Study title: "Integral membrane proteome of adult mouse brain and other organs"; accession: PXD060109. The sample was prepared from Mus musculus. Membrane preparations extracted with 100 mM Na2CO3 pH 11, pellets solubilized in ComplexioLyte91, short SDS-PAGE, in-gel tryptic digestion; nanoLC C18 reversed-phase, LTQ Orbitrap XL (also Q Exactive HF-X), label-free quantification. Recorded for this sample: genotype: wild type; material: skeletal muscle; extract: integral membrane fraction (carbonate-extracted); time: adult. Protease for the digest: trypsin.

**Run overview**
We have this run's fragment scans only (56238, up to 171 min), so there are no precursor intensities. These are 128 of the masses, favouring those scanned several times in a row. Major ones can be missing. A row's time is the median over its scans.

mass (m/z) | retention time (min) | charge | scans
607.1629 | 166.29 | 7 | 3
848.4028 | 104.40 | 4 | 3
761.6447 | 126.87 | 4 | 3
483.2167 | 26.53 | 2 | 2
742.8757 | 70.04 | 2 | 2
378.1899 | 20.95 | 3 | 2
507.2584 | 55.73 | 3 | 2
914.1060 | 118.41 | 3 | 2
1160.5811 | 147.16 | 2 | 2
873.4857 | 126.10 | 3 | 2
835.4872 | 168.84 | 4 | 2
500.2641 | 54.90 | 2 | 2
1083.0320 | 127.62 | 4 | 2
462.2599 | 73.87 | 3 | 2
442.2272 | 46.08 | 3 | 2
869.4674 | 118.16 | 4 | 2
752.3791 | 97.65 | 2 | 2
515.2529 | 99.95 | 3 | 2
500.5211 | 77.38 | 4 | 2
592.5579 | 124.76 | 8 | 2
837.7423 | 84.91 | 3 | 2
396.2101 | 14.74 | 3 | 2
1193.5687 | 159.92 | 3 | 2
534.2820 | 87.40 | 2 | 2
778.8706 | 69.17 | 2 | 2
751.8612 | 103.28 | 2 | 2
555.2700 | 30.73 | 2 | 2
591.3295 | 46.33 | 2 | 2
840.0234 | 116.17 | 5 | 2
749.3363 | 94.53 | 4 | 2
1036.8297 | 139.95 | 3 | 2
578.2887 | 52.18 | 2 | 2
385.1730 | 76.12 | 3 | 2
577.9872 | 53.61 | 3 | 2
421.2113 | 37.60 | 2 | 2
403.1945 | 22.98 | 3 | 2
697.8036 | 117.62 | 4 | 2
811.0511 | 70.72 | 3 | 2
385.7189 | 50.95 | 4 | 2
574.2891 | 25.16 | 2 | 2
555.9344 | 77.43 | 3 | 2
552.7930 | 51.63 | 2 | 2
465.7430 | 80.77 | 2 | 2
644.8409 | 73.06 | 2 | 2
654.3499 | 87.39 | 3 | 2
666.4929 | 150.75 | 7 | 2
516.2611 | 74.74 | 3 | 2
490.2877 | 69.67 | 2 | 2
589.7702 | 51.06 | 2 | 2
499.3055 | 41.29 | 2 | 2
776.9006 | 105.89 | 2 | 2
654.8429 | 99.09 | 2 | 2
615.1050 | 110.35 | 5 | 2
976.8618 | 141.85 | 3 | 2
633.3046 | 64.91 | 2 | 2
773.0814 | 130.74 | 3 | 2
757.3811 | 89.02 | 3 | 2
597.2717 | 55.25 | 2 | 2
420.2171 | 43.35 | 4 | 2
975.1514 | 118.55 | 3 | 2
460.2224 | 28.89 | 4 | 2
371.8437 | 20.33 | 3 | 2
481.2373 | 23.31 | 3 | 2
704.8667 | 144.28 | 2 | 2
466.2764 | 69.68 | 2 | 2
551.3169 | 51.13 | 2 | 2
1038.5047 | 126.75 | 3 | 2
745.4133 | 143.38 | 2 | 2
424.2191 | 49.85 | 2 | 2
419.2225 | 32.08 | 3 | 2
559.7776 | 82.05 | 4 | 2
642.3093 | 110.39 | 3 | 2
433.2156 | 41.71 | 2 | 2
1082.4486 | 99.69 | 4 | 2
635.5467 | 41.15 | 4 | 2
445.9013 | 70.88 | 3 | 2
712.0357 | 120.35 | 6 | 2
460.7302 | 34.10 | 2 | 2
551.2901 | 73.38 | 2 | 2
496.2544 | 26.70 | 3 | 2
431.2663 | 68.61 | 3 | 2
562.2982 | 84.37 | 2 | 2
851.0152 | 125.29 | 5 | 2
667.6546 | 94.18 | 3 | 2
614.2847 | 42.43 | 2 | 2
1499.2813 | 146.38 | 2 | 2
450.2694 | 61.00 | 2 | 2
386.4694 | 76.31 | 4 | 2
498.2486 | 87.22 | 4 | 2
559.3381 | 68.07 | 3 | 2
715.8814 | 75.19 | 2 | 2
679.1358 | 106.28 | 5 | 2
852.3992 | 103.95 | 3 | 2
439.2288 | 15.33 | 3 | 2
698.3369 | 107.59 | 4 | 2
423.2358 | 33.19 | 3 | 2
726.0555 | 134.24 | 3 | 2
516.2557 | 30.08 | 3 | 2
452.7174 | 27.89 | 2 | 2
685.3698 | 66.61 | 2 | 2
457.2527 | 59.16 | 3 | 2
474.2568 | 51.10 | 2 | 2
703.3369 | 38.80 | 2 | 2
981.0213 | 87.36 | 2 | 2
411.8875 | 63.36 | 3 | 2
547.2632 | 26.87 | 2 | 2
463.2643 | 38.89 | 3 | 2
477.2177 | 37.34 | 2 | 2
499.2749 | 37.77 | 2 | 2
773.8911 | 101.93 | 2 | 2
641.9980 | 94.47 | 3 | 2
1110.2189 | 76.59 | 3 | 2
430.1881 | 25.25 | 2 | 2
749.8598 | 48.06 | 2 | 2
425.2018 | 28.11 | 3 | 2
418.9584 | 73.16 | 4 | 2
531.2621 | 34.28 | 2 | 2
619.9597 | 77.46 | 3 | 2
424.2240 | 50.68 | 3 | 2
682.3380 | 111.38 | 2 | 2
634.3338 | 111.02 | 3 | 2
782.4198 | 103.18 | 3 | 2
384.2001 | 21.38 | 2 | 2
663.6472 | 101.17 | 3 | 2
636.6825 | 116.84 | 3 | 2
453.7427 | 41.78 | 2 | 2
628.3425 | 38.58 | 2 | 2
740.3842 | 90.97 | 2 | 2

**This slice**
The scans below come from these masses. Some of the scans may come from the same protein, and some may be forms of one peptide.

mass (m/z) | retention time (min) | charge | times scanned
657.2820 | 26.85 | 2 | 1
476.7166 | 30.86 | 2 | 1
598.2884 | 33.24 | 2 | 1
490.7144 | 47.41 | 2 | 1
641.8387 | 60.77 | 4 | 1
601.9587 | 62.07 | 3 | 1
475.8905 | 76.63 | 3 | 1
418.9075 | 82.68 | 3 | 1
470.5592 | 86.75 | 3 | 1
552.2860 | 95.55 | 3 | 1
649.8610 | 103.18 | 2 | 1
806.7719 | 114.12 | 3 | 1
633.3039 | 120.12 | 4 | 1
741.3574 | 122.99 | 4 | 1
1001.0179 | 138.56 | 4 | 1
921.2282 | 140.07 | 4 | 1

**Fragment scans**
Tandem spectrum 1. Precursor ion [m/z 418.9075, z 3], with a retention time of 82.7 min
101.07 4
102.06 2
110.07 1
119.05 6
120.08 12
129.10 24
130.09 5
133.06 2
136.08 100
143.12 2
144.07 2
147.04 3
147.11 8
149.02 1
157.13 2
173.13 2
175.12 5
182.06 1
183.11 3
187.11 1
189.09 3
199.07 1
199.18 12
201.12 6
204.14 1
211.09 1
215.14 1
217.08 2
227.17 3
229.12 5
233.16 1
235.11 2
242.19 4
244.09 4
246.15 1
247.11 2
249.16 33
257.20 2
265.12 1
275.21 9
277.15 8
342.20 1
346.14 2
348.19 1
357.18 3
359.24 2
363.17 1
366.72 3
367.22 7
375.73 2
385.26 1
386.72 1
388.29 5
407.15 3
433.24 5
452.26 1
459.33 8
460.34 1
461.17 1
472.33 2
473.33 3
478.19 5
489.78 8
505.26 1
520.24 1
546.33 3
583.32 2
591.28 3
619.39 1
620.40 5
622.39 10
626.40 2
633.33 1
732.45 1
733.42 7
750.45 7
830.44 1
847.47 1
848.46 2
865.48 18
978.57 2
Ions assigned: 136.08 = imm Y | 249.16 = a2 | 129.10 = y1-H2O | 865.48 = y7 | 199.18 = internal LL-CO | 622.39 = y5 | 275.21 = y2 | 459.33 = y4 | 489.78 = y8++ | 277.15 = b2 | 147.11 = y1 | 367.22 = y6-NH3++ | 733.42 = y6-NH3 | 750.45 = y6 | 201.12 = internal LD-CO | 130.09 = y1-NH3 | 388.29 = y3 | 229.12 = internal LD | 478.19 = internal DQYA | 433.24 = y7++ | 242.19 = internal LK | 101.07 = imm Q | 244.09 = internal DQ | 407.15 = internal DQY | 227.17 = internal LL | 357.18 = internal LDQ | 978.57 = y8 | 257.20 = y2-H2O | 848.46 = y7-NH3 | 375.73 = y6++ | 235.11 = internal YA | 363.17 = internal QYA | 348.19 = internal YAL | 847.47 = y7-H2O | 520.24 = internal LDQY | 633.33 = b5 | 342.20 = internal LLD | 505.26 = b4
Best candidate: YLLDQYALKK (prob. 99%)
Protein: Myomesin 2 (Myom2, Q14BI5)

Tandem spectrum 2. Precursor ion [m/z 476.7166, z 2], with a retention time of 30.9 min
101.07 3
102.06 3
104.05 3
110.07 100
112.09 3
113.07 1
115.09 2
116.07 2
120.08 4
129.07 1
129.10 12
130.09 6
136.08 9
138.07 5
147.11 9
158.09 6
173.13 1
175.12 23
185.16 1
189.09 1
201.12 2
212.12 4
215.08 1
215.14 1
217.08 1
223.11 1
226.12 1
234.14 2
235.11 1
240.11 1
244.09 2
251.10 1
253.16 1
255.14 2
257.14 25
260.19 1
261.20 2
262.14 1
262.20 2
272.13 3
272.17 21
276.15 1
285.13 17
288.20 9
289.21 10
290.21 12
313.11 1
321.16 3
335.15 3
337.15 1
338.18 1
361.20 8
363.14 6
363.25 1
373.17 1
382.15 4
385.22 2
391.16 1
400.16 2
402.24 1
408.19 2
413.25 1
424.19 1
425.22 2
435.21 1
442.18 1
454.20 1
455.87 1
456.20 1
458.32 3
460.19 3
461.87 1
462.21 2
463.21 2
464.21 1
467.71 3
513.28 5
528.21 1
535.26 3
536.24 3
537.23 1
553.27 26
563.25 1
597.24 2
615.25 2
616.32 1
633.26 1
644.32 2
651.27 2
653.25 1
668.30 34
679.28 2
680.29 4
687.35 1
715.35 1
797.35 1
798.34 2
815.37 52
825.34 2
Ions assigned: 110.07 = imm H | 815.37 = y6 | 668.30 = y5 | 553.27 = y4 | 257.14 = a2 | 175.12 = y1 | 285.13 = b2 | 136.08 = imm Y | 158.09 = y1-NH3 | 120.08 = imm F | 382.15 = b3-H2O | 536.24 = y4-NH3 | 101.07 = imm Q | 467.71 = precursor-H2O++ | 535.26 = y4-H2O | 321.16 = y2-NH3 | 112.09 = imm R-NH3 | 425.22 = y3 | 400.16 = b3 | 408.19 = y6++ | 651.27 = y5-NH3 | 798.34 = y6-NH3 | 597.24 = b5-H2O | 244.09 = internal DQ | 615.25 = b5 | 338.18 = y2 | 391.16 = internal FDQ | 797.35 = y6-H2O | 223.11 = internal SY-CO | 251.10 = internal SY
Best candidate: HFDQSYR (prob. 99%)
Protein: Myomesin 2 (Myom2, Q14BI5)

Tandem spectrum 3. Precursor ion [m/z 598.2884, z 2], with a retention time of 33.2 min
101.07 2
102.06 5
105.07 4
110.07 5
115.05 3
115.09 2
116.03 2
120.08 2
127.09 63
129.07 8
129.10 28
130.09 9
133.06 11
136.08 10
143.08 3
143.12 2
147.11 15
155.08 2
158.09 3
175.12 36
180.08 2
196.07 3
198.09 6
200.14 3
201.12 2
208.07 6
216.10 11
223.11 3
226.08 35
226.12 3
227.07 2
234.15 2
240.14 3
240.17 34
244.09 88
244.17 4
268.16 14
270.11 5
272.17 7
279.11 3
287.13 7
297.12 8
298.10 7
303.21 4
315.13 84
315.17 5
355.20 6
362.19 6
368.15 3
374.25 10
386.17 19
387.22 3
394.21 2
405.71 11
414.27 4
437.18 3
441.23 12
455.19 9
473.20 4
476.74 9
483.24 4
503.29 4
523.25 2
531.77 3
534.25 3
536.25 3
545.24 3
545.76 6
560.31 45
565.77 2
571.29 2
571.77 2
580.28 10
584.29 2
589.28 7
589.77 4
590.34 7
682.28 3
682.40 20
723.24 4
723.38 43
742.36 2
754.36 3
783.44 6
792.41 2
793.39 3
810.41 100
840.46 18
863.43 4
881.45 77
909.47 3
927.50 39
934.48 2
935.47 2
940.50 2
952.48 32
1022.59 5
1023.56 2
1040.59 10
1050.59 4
Ions assigned: 810.41 = y7 | 244.09 = b2 | 315.13 = b3 | 881.45 = y8 | 560.31 = y5 | 723.38 = y6 | 175.12 = y1 | 226.08 = b2-H2O | 952.48 = y9 | 386.17 = b4 | 441.23 = y8++ | 216.10 = a2 | 405.71 = y7++ | 374.25 = y3 | 136.08 = imm Y | 476.74 = y9++ | 455.19 = b5-H2O | 297.12 = b3-H2O | 287.13 = a3 | 298.10 = b3-NH3 | 589.28 = precursor-H2O++ | 362.19 = y6++ | 102.06 = imm E | 863.43 = y8-H2O | 473.20 = b5 | 503.29 = y4 | 303.21 = y2 | 793.39 = y7-NH3 | 368.15 = b4-H2O | 158.09 = y1-NH3 | 200.14 = internal AK | 531.77 = y10-H2O++ | 143.08 = internal AA | 115.09 = internal AA-CO | 116.03 = b1 | 227.07 = b2-NH3 | 101.07 = imm Q | 934.48 = y9-H2O
Best candidate: (fo)-SQAASYGEAKR (prob. 60%); alternatively S(fo)QAASYGEAKR (prob. 25%); alternatively something unlisted (prob. 15%)
Protein: Myomesin 2 (Myom2, Q14BI5)

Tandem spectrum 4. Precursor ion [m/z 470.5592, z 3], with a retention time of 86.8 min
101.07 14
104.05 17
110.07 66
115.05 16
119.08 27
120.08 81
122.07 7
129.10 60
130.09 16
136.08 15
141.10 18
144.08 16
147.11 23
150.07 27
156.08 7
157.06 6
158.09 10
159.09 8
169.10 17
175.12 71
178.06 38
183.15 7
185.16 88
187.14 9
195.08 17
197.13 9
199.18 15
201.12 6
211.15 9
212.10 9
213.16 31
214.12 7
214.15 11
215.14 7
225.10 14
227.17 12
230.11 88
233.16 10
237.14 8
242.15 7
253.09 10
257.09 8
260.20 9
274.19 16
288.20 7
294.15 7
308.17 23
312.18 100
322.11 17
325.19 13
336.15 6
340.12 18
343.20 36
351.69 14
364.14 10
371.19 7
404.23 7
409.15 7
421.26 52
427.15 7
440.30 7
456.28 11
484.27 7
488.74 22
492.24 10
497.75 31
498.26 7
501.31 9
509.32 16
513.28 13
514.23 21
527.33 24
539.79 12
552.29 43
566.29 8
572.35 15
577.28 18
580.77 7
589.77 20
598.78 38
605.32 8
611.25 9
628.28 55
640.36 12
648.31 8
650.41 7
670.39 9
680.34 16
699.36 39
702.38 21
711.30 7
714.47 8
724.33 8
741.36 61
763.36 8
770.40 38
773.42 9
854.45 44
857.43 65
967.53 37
Ions assigned: 120.08 = imm F | 175.12 = y1 | 110.07 = imm H | 857.43 = y7 | 421.26 = y3 | 552.29 = y4 | 699.36 = y5 | 598.78 = y10++ | 770.40 = y6 | 497.75 = y8++ | 488.74 = y8-H2O++ | 589.77 = y10-H2O++ | 340.12 = internal SDH | 322.11 = internal SDH-H2O | 104.05 = imm M | 115.05 = b2 | 274.19 = y2 | 158.09 = y1-NH3 | 648.31 = y11++ | 214.12 = b3 | 711.30 = b8 | 404.23 = y3-NH3
Best candidate: GGVSDHSAFMFVR (prob. 99%)
Protein: Myomesin 2 (Myom2, Q14BI5)
Likely co-fragmented peptide: VLTQLLLNSDHR/3 at m/z 470.27, with 213.16 = b2 | 312.18 = y2 | 514.23 = y4 | 628.28 = y5 | 741.36 = y6 | 854.45 = y7 | 967.53 = y8

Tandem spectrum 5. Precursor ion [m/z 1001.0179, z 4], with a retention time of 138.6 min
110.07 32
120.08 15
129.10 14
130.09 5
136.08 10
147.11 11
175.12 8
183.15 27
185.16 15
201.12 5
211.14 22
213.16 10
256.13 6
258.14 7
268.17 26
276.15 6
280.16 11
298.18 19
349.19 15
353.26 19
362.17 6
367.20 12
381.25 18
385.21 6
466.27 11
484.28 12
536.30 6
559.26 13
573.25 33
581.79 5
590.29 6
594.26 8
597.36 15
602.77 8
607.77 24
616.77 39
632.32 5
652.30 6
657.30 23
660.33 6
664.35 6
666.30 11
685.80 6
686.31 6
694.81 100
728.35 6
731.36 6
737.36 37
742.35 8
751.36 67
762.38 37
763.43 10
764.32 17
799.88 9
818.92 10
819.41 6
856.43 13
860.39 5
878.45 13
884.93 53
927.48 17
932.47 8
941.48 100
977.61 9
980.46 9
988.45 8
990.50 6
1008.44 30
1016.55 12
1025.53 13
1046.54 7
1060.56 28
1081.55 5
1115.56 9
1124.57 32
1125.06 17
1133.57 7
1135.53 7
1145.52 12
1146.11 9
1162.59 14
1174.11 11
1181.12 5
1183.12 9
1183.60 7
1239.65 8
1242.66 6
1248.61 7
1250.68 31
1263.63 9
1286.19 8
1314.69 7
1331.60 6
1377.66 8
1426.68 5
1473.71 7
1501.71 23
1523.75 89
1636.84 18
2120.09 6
Ions assigned: 941.48 = b17++ | 694.81 = b12++ | 1523.75 = y12 | 751.36 = b13++ | 884.93 = b16++ | 616.77 = b10++ | 762.38 = y12++ | 573.25 = b9++ | 110.07 = imm H | 1124.57 = b21-H2O++ | 1250.68 = y22++ | 1008.44 = b8 | 1060.56 = y18++ | 183.15 = internal LP-CO | 268.17 = internal GLP | 607.77 = b10-H2O++ | 657.30 = b11-H2O++ | 1501.71 = b13 | 211.14 = internal LP | 298.18 = internal PLS | 381.25 = internal GLPI | 1636.84 = y13 | 1125.06 = b21-NH3++ | 764.32 = b6 | 185.16 = internal VI-CO | 120.08 = imm F | 597.36 = internal PLSSVI | 129.10 = y1-H2O | 1162.59 = y9 | 878.45 = y7 | 856.43 = b15++ | 1025.53 = y8 | 484.28 = internal PLSSV | 280.16 = internal PLS-H2O | 666.30 = b11++ | 1174.11 = b22-H2O++ | 147.11 = y1 | 136.08 = imm Y | 818.92 = y13++ | 213.16 = internal VI | 763.43 = y6 | 1183.12 = b22++ | 1263.63 = y10 | 799.88 = b14++ | 742.35 = b13-H2O++ | 932.47 = b17-H2O++ | 1239.65 = b23++ | 1473.71 = a13 | 1133.57 = b21++ | 258.14 = y2-H2O | 1046.54 = b19++ | 686.31 = b12-NH3++ | 276.15 = y2 | 660.33 = b18+++ | 362.17 = internal PYT | 1331.60 = b11 | 536.30 = y4 | 2120.09 = y18 | 685.80 = b12-H2O++ | 590.29 = b16+++ | 385.21 = internal PLSS | 581.79 = y9++ | 130.09 = y1-NH3 | 201.12 = internal LS | 632.32 = y10++ | 1426.68 = y11 | 1081.55 = b20-NH3++
Best candidate: YRGEEEPFHSVGLPIGLPLSSVIPYTHFDVQFLEK (prob. 99%)
Protein: Myomesin 2 (Myom2, Q14BI5)

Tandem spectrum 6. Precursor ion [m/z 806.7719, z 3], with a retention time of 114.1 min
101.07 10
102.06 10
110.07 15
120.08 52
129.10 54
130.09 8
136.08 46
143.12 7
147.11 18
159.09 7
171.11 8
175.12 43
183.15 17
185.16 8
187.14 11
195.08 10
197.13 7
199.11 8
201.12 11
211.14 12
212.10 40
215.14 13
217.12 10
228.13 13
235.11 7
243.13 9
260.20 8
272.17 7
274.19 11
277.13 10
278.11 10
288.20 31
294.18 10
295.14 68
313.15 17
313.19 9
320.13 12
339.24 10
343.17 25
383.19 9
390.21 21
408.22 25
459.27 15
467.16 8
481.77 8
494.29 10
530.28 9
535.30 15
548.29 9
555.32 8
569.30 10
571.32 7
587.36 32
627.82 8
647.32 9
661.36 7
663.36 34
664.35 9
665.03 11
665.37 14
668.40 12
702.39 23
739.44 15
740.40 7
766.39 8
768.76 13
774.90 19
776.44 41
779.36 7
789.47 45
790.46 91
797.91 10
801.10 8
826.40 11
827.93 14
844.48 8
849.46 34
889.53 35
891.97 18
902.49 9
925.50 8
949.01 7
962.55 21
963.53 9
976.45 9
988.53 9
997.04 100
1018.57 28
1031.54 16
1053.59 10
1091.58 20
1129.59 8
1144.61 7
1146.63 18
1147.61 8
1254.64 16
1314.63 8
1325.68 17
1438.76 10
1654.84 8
Ions assigned: 997.04 = y17++ | 295.14 = b3-H2O | 120.08 = imm F | 136.08 = imm Y | 175.12 = y1 | 212.10 = b2 | 663.36 = y11++ | 849.46 = y7 | 587.36 = y5 | 408.22 = b4-H2O | 702.39 = y6 | 962.55 = y8 | 1091.58 = y9 | 891.97 = y15++ | 313.15 = b3 | 183.15 = internal IP-CO | 1325.68 = y11 | 1254.64 = y10 | 459.27 = y4 | 827.93 = y14++ | 215.14 = internal TI | 768.76 = y20+++ | 228.13 = internal QV | 211.14 = internal IP | 668.40 = internal PLKSEL | 274.19 = y2 | 187.14 = internal TI-CO | 294.18 = y5++ | 1053.59 = y18++ | 101.07 = imm Q | 102.06 = imm E | 1438.76 = y12 | 339.24 = internal PLK | 195.08 = b2-NH3 | 988.53 = y17-NH3++ | 243.13 = internal EL | 963.53 = b9-NH3 | 481.77 = y8++ | 199.11 = internal PT | 801.10 = precursor-NH3+++ | 1654.84 = y14 | 627.82 = y10++ | 171.11 = internal PT-CO | 235.11 = internal AY | 197.13 = internal TI-H2O
Best candidate: NPTIPLKSELAYEIFDKGQVR (prob. 99%)
Protein: Myomesin 2 (Myom2, Q14BI5)

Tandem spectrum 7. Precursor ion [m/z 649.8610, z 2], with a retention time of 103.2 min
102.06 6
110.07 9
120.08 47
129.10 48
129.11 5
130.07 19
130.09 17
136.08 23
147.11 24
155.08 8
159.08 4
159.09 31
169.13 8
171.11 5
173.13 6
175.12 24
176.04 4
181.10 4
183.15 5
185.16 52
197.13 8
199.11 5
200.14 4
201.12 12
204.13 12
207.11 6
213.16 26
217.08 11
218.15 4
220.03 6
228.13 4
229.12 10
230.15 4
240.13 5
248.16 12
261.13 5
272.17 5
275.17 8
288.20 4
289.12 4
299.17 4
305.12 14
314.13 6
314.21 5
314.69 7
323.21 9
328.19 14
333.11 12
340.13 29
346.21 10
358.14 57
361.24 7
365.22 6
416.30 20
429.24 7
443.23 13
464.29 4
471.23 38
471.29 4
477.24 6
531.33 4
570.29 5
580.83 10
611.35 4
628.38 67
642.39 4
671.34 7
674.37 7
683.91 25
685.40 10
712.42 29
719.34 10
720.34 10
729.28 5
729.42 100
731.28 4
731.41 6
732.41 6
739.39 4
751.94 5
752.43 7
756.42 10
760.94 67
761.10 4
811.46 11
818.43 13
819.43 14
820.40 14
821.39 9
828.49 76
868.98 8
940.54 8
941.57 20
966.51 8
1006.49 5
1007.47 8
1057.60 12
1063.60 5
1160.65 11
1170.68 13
Ions assigned: 729.42 = y6 | 828.49 = y7 | 628.38 = y5 | 358.14 = b3 | 471.23 = b4 | 340.13 = b3-H2O | 175.12 = y1 | 416.30 = y3 | 941.57 = y8 | 443.23 = a4 | 811.46 = y7-NH3 | 671.34 = b6 | 314.69 = y5++ | 314.13 = internal TPD | 365.22 = y6++ | 314.21 = internal LVT | 570.29 = b5 | 129.11 = imm R | 531.33 = y4 | 611.35 = y5-NH3 | 471.29 = y8++
Best candidate: C(pyrocam)TLLVTPDLKR (prob. 70%); alternatively something unlisted (prob. 30%)
Protein: Myomesin 2 (Myom2, Q14BI5), if the peptide is right

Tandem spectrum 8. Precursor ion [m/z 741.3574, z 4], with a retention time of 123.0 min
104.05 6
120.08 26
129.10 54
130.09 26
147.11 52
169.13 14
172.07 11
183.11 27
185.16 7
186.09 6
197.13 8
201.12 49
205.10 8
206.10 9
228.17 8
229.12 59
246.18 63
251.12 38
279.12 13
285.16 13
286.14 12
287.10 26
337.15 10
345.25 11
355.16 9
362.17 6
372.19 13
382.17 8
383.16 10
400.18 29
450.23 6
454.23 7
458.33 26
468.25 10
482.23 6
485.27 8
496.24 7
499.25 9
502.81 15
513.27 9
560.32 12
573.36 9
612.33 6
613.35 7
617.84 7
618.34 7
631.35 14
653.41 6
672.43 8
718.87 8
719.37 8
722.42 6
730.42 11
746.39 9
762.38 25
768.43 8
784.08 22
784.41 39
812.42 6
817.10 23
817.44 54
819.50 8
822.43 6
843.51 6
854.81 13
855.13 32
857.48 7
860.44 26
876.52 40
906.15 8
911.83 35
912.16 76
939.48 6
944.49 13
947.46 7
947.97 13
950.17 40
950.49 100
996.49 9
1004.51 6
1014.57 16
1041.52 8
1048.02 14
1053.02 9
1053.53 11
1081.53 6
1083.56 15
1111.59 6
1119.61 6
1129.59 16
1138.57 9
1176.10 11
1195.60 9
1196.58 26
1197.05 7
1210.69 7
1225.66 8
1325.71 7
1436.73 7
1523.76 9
Ions assigned: 251.12 = a2 | 120.08 = imm F | 1083.56 = y19++ | 1048.02 = y18++ | 947.97 = y16++ | 279.12 = b2 | 1176.10 = y21++ | 1138.57 = y20-H2O++ | 719.37 = y12++ 13C | 718.87 = y12++ | 1197.05 = b22-H2O++ | 1436.73 = y12 | 104.05 = imm M | 1004.51 = y17++ | 722.42 = y6 | 1081.53 = y9
Best candidate: MFFGEGQASLSFSHLNKDDEGLYTLR (prob. 90%)
Protein: Myomesin 2 (Myom2, Q14BI5)
Likely co-fragmented peptide: IDGNLVIRPYTPVSSDDDKGFVDLVVK/4 at m/z 741.14, with 147.11 = y1 | 229.12 = b2 | 246.18 = y2 | 286.14 = b3 | 345.25 = y3 | 400.18 = b4 | 458.33 = y4 | 513.27 = b5 | 573.36 = y5 | 612.33 = b6 | 672.43 = y6 | 819.50 = y7 | 876.52 = y8 | 1523.76 = y14

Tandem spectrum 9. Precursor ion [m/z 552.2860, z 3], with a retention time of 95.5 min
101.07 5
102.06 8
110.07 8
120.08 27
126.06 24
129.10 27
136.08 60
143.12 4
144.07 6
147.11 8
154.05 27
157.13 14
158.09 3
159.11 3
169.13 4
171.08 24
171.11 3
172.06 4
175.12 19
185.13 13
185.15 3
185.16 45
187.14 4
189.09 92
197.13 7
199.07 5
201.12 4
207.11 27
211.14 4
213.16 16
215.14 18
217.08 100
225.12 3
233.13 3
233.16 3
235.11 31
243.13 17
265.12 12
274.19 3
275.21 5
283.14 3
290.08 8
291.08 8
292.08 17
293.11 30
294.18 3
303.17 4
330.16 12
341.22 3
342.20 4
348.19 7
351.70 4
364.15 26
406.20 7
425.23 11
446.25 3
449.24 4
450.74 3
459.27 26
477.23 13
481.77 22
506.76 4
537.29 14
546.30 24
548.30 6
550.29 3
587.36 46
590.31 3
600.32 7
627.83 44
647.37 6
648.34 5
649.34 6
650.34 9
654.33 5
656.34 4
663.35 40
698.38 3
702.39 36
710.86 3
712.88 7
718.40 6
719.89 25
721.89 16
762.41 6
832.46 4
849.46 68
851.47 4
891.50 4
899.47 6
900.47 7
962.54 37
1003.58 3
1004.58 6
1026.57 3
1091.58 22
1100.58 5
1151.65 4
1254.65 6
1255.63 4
Relative to scan 6, the neutral mass is about 763.46 Da lighter. Recurring here: that scan's y6, y7, y8, y8++, y9, y10, y10++ and y11++.
Ions assigned: 217.08 = b2 | 189.09 = a2 | 849.46 = y7 | 136.08 = imm Y | 587.36 = y5 | 627.83 = y10++ | 663.35 = y11++ | 962.54 = y8 | 702.39 = y6 | 235.11 = internal AY | 293.11 = internal YE | 207.11 = internal AY-CO | 120.08 = imm F | 459.27 = y4 | 364.15 = internal AYE | 719.89 = y12++ | 546.30 = y9++ | 481.77 = y8++ | 1091.58 = y9 | 175.12 = y1 | 215.14 = internal EL-CO | 243.13 = internal EL | 537.29 = y9-H2O++ | 157.13 = internal LA-CO | 477.23 = internal ELAY | 185.13 = internal LA | 330.16 = b3 | 265.12 = internal YE-CO | 425.23 = y7++ | 102.06 = imm E | 406.20 = internal YEI | 348.19 = internal LAY | 1254.65 = y10 | 654.33 = y11-H2O++ | 101.07 = imm Q | 199.07 = b2-H2O | 351.70 = y6++ | 274.19 = y2 | 225.12 = internal EL-H2O | 158.09 = y1-NH3 | 294.18 = y5++
Best candidate: SELAYEIFDKGQVR (prob. 99%)
Protein: Myomesin 2 (Myom2, Q14BI5)

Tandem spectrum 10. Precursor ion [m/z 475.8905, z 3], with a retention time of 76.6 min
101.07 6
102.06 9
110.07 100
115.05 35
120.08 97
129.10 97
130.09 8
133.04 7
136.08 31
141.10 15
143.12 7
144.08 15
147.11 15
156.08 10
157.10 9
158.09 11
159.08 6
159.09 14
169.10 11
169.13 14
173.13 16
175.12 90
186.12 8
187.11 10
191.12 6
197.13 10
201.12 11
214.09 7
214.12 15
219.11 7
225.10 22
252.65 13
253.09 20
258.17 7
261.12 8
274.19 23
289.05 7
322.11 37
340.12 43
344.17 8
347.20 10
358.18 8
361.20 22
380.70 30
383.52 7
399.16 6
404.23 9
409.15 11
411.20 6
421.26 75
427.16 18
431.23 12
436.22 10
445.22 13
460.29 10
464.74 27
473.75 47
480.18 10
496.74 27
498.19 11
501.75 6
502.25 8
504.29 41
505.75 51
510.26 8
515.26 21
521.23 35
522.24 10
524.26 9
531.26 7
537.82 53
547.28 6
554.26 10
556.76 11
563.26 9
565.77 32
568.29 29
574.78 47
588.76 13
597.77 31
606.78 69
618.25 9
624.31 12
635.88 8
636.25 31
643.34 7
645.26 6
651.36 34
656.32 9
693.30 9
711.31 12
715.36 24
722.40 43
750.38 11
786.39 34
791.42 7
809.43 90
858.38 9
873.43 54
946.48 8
Compared with scan 4, the neutral mass is about 15.99 Da heavier. Shared peaks include scan 4's b2, b3, b8, y1, y2 and y3. Moved by the same mass, divided by the ion's charge: that scan's y4 to 568.29, y5 to 715.36, y6 to 786.39, y7 to 873.43, y8++ to 505.75.
Ions assigned: 110.07 = imm H | 120.08 = imm F | 175.12 = y1 | 809.43 = y7-CH4SO | 421.26 = y3 | 606.78 = y10++ | 873.43 = y7 | 505.75 = y8++ | 473.75 = y8-CH4SO++ | 574.78 = y10-CH4SO++ | 340.12 = internal SDH | 722.40 = y6-CH4SO | 504.29 = y4-CH4SO | 322.11 = internal SDH-H2O | 115.05 = b2 | 651.36 = y5-CH4SO | 786.39 = y6 | 597.77 = y10-H2O++ | 568.29 = y4 | 496.74 = y8-H2O++ | 715.36 = y5 | 274.19 = y2 | 427.16 = internal SDHS | 214.12 = b3 | 711.31 = b8 | 624.31 = y11-CH4SO++ | 158.09 = y1-NH3 | 554.26 = y9-H2O++ | 858.38 = b9 | 656.32 = y11++ | 404.23 = y3-NH3 | 693.30 = b8-H2O | 563.26 = y9++ | 186.12 = a3 | 358.18 = y5++ | 531.26 = y9-CH4SO++
Best candidate: GGVSDHSAFM(ox)FVR (prob. 99%)
Protein: Myomesin 2 (Myom2, Q14BI5)

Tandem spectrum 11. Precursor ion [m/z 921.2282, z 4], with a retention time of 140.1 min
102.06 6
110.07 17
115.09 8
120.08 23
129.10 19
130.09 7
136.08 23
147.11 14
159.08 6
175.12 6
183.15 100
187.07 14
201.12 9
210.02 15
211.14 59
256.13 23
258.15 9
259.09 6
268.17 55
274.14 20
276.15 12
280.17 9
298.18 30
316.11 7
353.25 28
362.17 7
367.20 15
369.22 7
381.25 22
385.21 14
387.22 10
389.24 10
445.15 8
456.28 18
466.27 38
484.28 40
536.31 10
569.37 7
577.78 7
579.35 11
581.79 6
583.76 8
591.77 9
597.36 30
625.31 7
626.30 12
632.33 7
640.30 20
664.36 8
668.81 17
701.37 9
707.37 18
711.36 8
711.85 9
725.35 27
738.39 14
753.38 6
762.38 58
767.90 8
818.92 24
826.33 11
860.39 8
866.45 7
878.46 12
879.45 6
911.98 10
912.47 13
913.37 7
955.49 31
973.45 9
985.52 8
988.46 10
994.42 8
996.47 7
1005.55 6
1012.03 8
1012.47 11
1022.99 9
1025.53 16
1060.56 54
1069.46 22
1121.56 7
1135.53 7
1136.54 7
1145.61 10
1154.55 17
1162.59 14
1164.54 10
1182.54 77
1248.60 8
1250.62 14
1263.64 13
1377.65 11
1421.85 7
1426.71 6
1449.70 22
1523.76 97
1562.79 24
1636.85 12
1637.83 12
Relative to scan 5, the neutral mass is about 319.16 Da lighter. Shared peaks include that scan's y10, y10++, y11, y12, y12++, y13, y13++ and y18++. Shifted by that mass, divided by the ion's charge: that scan's b6 to 445.15 (b4 here), b13 to 1182.54 (b11 here), b13++ to 591.77 (b11++ here), b14++ to 640.30 (b12++ here), b16++ to 725.35 (b14++ here).
Ions assigned: 183.15 = internal LP-CO | 1523.76 = y12 | 1182.54 = b11 | 211.14 = internal LP | 762.38 = y12++ | 268.17 = internal GLP | 1060.56 = y18++ | 484.28 = internal PLSSV | 955.49 = y16++ | 298.18 = internal PLS | 597.36 = internal PLSSVI | 725.35 = b14++ | 1562.79 = b15 | 818.92 = y13++ | 136.08 = imm Y | 120.08 = imm F | 256.13 = internal SSV-H2O | 1449.70 = b14 | 1069.46 = b10 | 381.25 = internal GLPI | 640.30 = b12++ | 274.14 = internal SSV | 129.10 = y1-H2O | 707.37 = y18+++ | 110.07 = imm H | 1154.55 = a11 | 1025.53 = y8 | 187.07 = b2 | 1162.59 = y9 | 385.21 = internal PLSS | 147.11 = y1 | 1263.64 = y10 | 912.47 = y15++ 13C | 1636.85 = y13 | 878.46 = y7 | 276.15 = y2 | 826.33 = b7 | 1145.61 = y20++ | 387.22 = internal LSSV | 1164.54 = b11-H2O | 911.98 = y15++ | 536.31 = y4 | 389.24 = y3 | 258.15 = y2-H2O | 591.77 = b11++ | 280.17 = internal PLS-H2O | 201.12 = internal LS | 1012.03 = y17++ | 994.42 = b9-H2O | 445.15 = b4 | 664.36 = y5 | 632.33 = y10++ | 130.09 = y1-NH3 | 625.31 = internal PFHSVG | 913.37 = b8 | 316.11 = b3 | 362.17 = internal PYT | 581.79 = y9++ | 259.09 = internal EE | 159.08 = a2 | 1426.71 = y11 | 753.38 = y12-H2O++ | 102.06 = imm E
Best candidate: GEEEPFHSVGLPIGLPLSSVIPYTHFDVQFLEK (prob. 99%)
Protein: Myomesin 2 (Myom2, Q14BI5)

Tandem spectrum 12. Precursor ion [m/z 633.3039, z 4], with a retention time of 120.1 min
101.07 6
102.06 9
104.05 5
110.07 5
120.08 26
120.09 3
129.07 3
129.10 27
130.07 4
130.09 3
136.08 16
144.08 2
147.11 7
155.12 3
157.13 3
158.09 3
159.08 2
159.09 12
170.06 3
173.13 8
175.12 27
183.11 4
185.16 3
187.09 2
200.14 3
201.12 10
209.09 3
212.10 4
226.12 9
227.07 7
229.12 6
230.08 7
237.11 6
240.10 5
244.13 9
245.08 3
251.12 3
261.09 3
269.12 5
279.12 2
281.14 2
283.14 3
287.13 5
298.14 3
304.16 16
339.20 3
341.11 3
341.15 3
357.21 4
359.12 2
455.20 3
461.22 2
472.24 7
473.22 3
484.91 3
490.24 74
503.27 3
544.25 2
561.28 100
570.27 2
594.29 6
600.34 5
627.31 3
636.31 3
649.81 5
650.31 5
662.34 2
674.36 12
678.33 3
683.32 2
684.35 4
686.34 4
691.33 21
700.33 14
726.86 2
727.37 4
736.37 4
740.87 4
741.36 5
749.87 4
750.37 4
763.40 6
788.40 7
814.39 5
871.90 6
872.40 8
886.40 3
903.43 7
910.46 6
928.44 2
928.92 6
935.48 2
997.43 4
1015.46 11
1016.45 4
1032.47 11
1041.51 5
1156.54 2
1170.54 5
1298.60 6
Ions assigned: 561.28 = y4 | 490.24 = y3 | 175.12 = y1 | 120.08 = imm F | 691.33 = b11-H2O++ | 136.08 = imm Y | 304.16 = y2 | 700.33 = b11++ | 674.36 = y5 | 159.09 = imm W | 1032.47 = y8 | 1015.46 = y8-NH3 | 201.12 = internal TV | 226.12 = b2-H2O | 102.06 = imm E | 244.13 = b2 | 872.40 = b14++ 13C | 173.13 = internal TV-CO | 472.24 = b4 | 903.43 = y7 | 227.07 = internal ED-H2O | 788.40 = y6 | 230.08 = internal DN | 763.40 = b6 | 928.92 = b15++ | 237.11 = y3-NH3++ | 229.12 = internal LD | 871.90 = b14++ | 910.46 = b7 | 1298.60 = b10 | 101.07 = imm Q | 287.13 = y2-NH3 | 814.39 = b13++ | 741.36 = b12-NH3++ | 1170.54 = b9 | 600.34 = b5 | 650.31 = b10++ 13C | 649.81 = b10++ | 104.05 = imm M | 1041.51 = b8 | 740.87 = b12-H2O++ | 750.37 = b12++ 13C | 357.21 = b3 | 749.87 = b12++ | 183.11 = internal TV-H2O | 339.20 = b3-H2O | 158.09 = y1-NH3 | 341.11 = internal EDN-H2O | 473.22 = y3-NH3 | 886.40 = y7-NH3 | 261.09 = internal ME | 251.12 = internal FM-CO | 245.08 = internal ED | 359.12 = internal EDN | 279.12 = internal FM | 544.25 = y4-NH3 | 281.14 = y4++
Best candidate: DKLDKYFMEQTVEDNLAWER (prob. 98%)
Protein: Myomesin 2 (Myom2, Q14BI5)

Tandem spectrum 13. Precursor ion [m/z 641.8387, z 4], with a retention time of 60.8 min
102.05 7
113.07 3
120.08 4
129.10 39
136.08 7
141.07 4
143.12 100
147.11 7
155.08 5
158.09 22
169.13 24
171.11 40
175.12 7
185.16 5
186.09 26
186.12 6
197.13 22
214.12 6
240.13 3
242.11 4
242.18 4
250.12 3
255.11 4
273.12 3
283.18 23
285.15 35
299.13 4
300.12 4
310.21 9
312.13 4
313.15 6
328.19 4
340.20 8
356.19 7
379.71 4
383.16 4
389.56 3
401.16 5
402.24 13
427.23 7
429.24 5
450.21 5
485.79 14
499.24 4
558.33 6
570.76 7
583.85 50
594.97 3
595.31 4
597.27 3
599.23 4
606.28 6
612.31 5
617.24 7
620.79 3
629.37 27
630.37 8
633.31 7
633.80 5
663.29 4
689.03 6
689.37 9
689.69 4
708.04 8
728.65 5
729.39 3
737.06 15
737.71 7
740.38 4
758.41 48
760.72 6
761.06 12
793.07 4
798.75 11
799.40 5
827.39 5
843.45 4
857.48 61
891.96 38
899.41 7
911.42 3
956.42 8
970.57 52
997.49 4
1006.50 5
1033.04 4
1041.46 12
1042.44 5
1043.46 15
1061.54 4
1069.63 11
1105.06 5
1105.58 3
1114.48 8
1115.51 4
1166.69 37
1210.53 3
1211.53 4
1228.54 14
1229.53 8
Ions assigned: 143.12 = a2 | 857.48 = y8 | 970.57 = y9 | 583.85 = y11++ | 758.41 = y7 | 171.11 = b2 | 129.10 = y1-H2O | 891.96 = y17++ | 1166.69 = y11 | 285.15 = b3 | 629.37 = y6 | 186.09 = internal NA | 169.13 = internal PV-CO | 283.18 = internal PGK | 158.09 = internal NA-CO | 197.13 = internal PV | 737.06 = y22+++ | 485.79 = y9++ | 402.24 = y4 | 761.06 = y23+++ 13C | 1069.63 = y10 | 798.75 = y24+++ | 310.21 = internal PVL | 708.04 = y21+++ | 340.20 = internal GPGK | 147.11 = y1 | 617.24 = internal PSDTSE | 356.19 = b4 | 102.05 = imm E | 689.03 = y20+++ | 186.12 = internal GK | 313.15 = internal ASGP | 760.72 = y23+++ | 558.33 = y5 | 214.12 = internal VN | 401.16 = internal PSDT | 429.24 = y8++ | 155.08 = internal GP | 1105.06 = y22++ | 299.13 = internal SGPG | 242.11 = internal SGP | 595.31 = y17+++ 13C | 300.12 = internal PSD | 379.71 = y7++ | 1033.04 = y20++ | 255.11 = internal NAS-H2O | 843.45 = y16++ | 594.97 = y17+++ | 389.56 = y11+++ | 273.12 = internal NAS
Best candidate: AVNASGPGKPSDTSEPVLVEARPGTK (prob. 99%)
Protein: Myomesin 2 (Myom2, Q14BI5)

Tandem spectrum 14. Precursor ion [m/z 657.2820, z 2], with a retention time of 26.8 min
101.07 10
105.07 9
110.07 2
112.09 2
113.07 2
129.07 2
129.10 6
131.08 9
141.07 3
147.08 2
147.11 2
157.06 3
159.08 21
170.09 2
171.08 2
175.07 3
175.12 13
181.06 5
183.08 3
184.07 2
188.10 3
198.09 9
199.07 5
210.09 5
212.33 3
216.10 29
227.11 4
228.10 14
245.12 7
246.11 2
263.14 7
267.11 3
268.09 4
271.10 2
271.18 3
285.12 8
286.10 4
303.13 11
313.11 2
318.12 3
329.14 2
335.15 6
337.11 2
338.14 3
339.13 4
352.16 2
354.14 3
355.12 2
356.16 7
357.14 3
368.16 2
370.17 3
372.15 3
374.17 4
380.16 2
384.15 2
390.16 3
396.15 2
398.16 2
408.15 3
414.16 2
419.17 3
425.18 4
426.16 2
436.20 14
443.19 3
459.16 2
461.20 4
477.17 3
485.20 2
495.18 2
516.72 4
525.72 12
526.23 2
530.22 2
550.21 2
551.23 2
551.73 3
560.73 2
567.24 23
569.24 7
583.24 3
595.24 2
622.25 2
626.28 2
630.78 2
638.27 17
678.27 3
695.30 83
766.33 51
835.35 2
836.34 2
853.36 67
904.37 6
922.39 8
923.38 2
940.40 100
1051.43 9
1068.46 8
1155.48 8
Ions assigned: 940.40 = y9 | 695.30 = y6 | 853.36 = y8 | 766.33 = y7 | 216.10 = internal SQ | 567.24 = y4 | 159.08 = b2 | 638.27 = y5 | 436.20 = y3 | 228.10 = b3-H2O | 175.12 = y1 | 525.72 = y10-H2O++ | 303.13 = internal SSQ | 101.07 = imm Q | 131.08 = a2 | 1051.43 = y10-NH3 | 198.09 = internal SQ-H2O | 922.39 = y9-H2O | 1155.48 = y11 | 285.12 = internal SSQ-H2O | 1068.46 = y10 | 569.24 = y11-H2O++ | 356.16 = b4-H2O | 335.15 = y2 | 374.17 = b4 | 461.20 = b5 | 175.07 = internal SS | 419.17 = y3-NH3 | 443.19 = b5-H2O | 318.12 = y2-NH3 | 188.10 = internal SQ-CO | 678.27 = y6-NH3 | 141.07 = b2-H2O | 357.14 = b4-NH3 | 157.06 = internal SS-H2O | 836.34 = y8-NH3 | 112.09 = imm R-NH3 | 246.11 = b3 | 550.21 = y4-NH3 | 530.22 = b6-H2O | 835.35 = y8-H2O | 923.38 = y9-NH3 | 147.08 = internal SS-CO | 129.07 = internal AG
Best candidate: ASSQSSAGAMTC(cam)R (prob. 99%)
Protein: Myomesin 2 (Myom2, Q14BI5)

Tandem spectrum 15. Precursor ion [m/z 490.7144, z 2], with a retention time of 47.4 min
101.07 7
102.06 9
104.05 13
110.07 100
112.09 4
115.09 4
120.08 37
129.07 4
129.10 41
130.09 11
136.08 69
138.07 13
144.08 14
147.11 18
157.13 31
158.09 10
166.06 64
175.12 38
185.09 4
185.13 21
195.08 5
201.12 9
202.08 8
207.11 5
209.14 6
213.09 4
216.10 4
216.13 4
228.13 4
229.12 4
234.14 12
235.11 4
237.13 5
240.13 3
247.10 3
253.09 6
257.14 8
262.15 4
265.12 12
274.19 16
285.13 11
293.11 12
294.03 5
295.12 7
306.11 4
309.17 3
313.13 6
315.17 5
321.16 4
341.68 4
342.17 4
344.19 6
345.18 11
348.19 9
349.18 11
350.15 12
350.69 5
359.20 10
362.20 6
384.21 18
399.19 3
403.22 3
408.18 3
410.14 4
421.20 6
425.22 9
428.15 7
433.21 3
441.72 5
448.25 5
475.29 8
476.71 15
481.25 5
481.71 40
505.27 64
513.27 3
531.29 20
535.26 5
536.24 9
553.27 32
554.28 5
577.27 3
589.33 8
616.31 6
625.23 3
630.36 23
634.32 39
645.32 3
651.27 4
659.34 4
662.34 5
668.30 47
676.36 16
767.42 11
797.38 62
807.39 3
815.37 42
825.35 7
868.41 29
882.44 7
Relative to scan 2, the neutral mass is about 28.00 Da heavier. Recurring here: that scan's y1, y3, y4, y5, y6 and y6++. Shifted by that mass: scan 2's b2 to 313.13, b3 to 428.15.
Ions assigned: 110.07 = imm H | 136.08 = imm Y | 166.06 = b1 | 668.30 = y5 | 815.37 = y6 | 481.71 = precursor-H2O++ | 175.12 = y1 | 120.08 = imm F | 553.27 = y4 | 138.07 = a1 | 285.13 = a2 | 158.09 = y1-NH3 | 536.24 = y4-NH3 | 425.22 = y3 | 101.07 = imm Q | 295.12 = b2-H2O | 428.15 = b3 | 313.13 = b2 | 535.26 = y4-H2O | 112.09 = imm R-NH3 | 651.27 = y5-NH3 | 321.16 = y2-NH3 | 410.14 = b3-H2O | 216.10 = internal QS | 408.18 = y6++ | 625.23 = b5-H2O
Best candidate: (fo)-HFDQSYR (prob. 90%)
Protein: Myomesin 2 (Myom2, Q14BI5)

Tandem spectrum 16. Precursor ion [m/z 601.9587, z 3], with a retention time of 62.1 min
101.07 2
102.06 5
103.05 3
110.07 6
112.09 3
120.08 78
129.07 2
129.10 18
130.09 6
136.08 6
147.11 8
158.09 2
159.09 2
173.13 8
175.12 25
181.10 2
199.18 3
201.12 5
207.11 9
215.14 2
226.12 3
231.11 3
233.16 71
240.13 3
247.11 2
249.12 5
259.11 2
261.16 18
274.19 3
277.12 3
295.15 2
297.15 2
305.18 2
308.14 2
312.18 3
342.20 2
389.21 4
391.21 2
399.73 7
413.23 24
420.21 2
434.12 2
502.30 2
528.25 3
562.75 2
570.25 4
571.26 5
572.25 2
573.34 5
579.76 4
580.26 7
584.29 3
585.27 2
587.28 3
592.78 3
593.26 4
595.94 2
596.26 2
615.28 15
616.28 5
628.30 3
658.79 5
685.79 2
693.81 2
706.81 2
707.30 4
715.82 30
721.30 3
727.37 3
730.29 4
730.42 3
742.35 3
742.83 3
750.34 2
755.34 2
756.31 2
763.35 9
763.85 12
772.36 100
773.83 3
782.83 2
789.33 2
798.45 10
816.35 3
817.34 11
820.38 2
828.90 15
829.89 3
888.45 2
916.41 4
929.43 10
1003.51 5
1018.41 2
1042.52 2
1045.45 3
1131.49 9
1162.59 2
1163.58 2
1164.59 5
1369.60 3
Ions assigned: 772.36 = y13++ | 120.08 = imm F | 233.16 = a2 | 715.82 = y12++ | 175.12 = y1 | 413.23 = y3 | 261.16 = b2 | 615.28 = y5 | 828.90 = y14++ | 763.85 = y13-H2O++ 13C | 817.34 = y7 | 763.35 = y13-H2O++ | 207.11 = y3++ | 110.07 = imm H | 102.06 = imm E | 658.79 = y11++ | 707.30 = y12-NH3++ | 916.41 = y8 | 312.18 = y2 | 1045.45 = y9 | 528.25 = y4 | 112.09 = imm R-NH3 | 158.09 = y1-NH3 | 888.45 = b7 | 820.38 = y14-NH3++ | 308.14 = y5++ | 706.81 = y12-H2O++ | 295.15 = y2-NH3
Best candidate: FIINDREVSDSDTHR (prob. 99%)
Protein: Myomesin 2 (Myom2, Q14BI5)

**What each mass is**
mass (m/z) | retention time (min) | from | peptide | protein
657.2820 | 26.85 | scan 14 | ASSQSSAGAMTC(cam)R | Myom2
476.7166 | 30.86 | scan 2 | HFDQSYR | Myom2
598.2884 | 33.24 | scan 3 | (fo)-SQAASYGEAKR (site uncertain) | Myom2
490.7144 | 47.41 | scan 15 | (fo)-HFDQSYR | Myom2
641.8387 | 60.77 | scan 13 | AVNASGPGKPSDTSEPVLVEARPGTK | Myom2
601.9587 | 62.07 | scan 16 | FIINDREVSDSDTHR | Myom2
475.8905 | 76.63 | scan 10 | GGVSDHSAFM(ox)FVR | Myom2
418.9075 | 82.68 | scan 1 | YLLDQYALKK | Myom2
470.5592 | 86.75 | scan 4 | GGVSDHSAFMFVR | Myom2
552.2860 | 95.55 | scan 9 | SELAYEIFDKGQVR | Myom2
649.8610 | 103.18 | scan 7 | C(pyrocam)TLLVTPDLKR (uncertain) | Myom2, if the peptide is right
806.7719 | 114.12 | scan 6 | NPTIPLKSELAYEIFDKGQVR | Myom2
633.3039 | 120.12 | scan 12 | DKLDKYFMEQTVEDNLAWER | Myom2
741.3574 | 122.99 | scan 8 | MFFGEGQASLSFSHLNKDDEGLYTLR | Myom2
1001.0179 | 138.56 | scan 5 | YRGEEEPFHSVGLPIGLPLSSVIPYTHFDVQFLEK | Myom2
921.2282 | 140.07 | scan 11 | GEEEPFHSVGLPIGLPLSSVIPYTHFDVQFLEK | Myom2

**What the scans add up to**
- Scans 1, 2, 3, 4, 5, 6, 8, 9, 10, 11, 12, 13, 14, 15 and 16: 13 peptides of Myomesin 2 (Myom2, Q14BI5). These scans cover residues 15-21, 27-36, 57-69, 91-101, 124-143, 249-283, 331-356, 361-373, 889-914, 1013-1033 and 1049-1063 of its 1463 residues. Scan 7 may belong here too.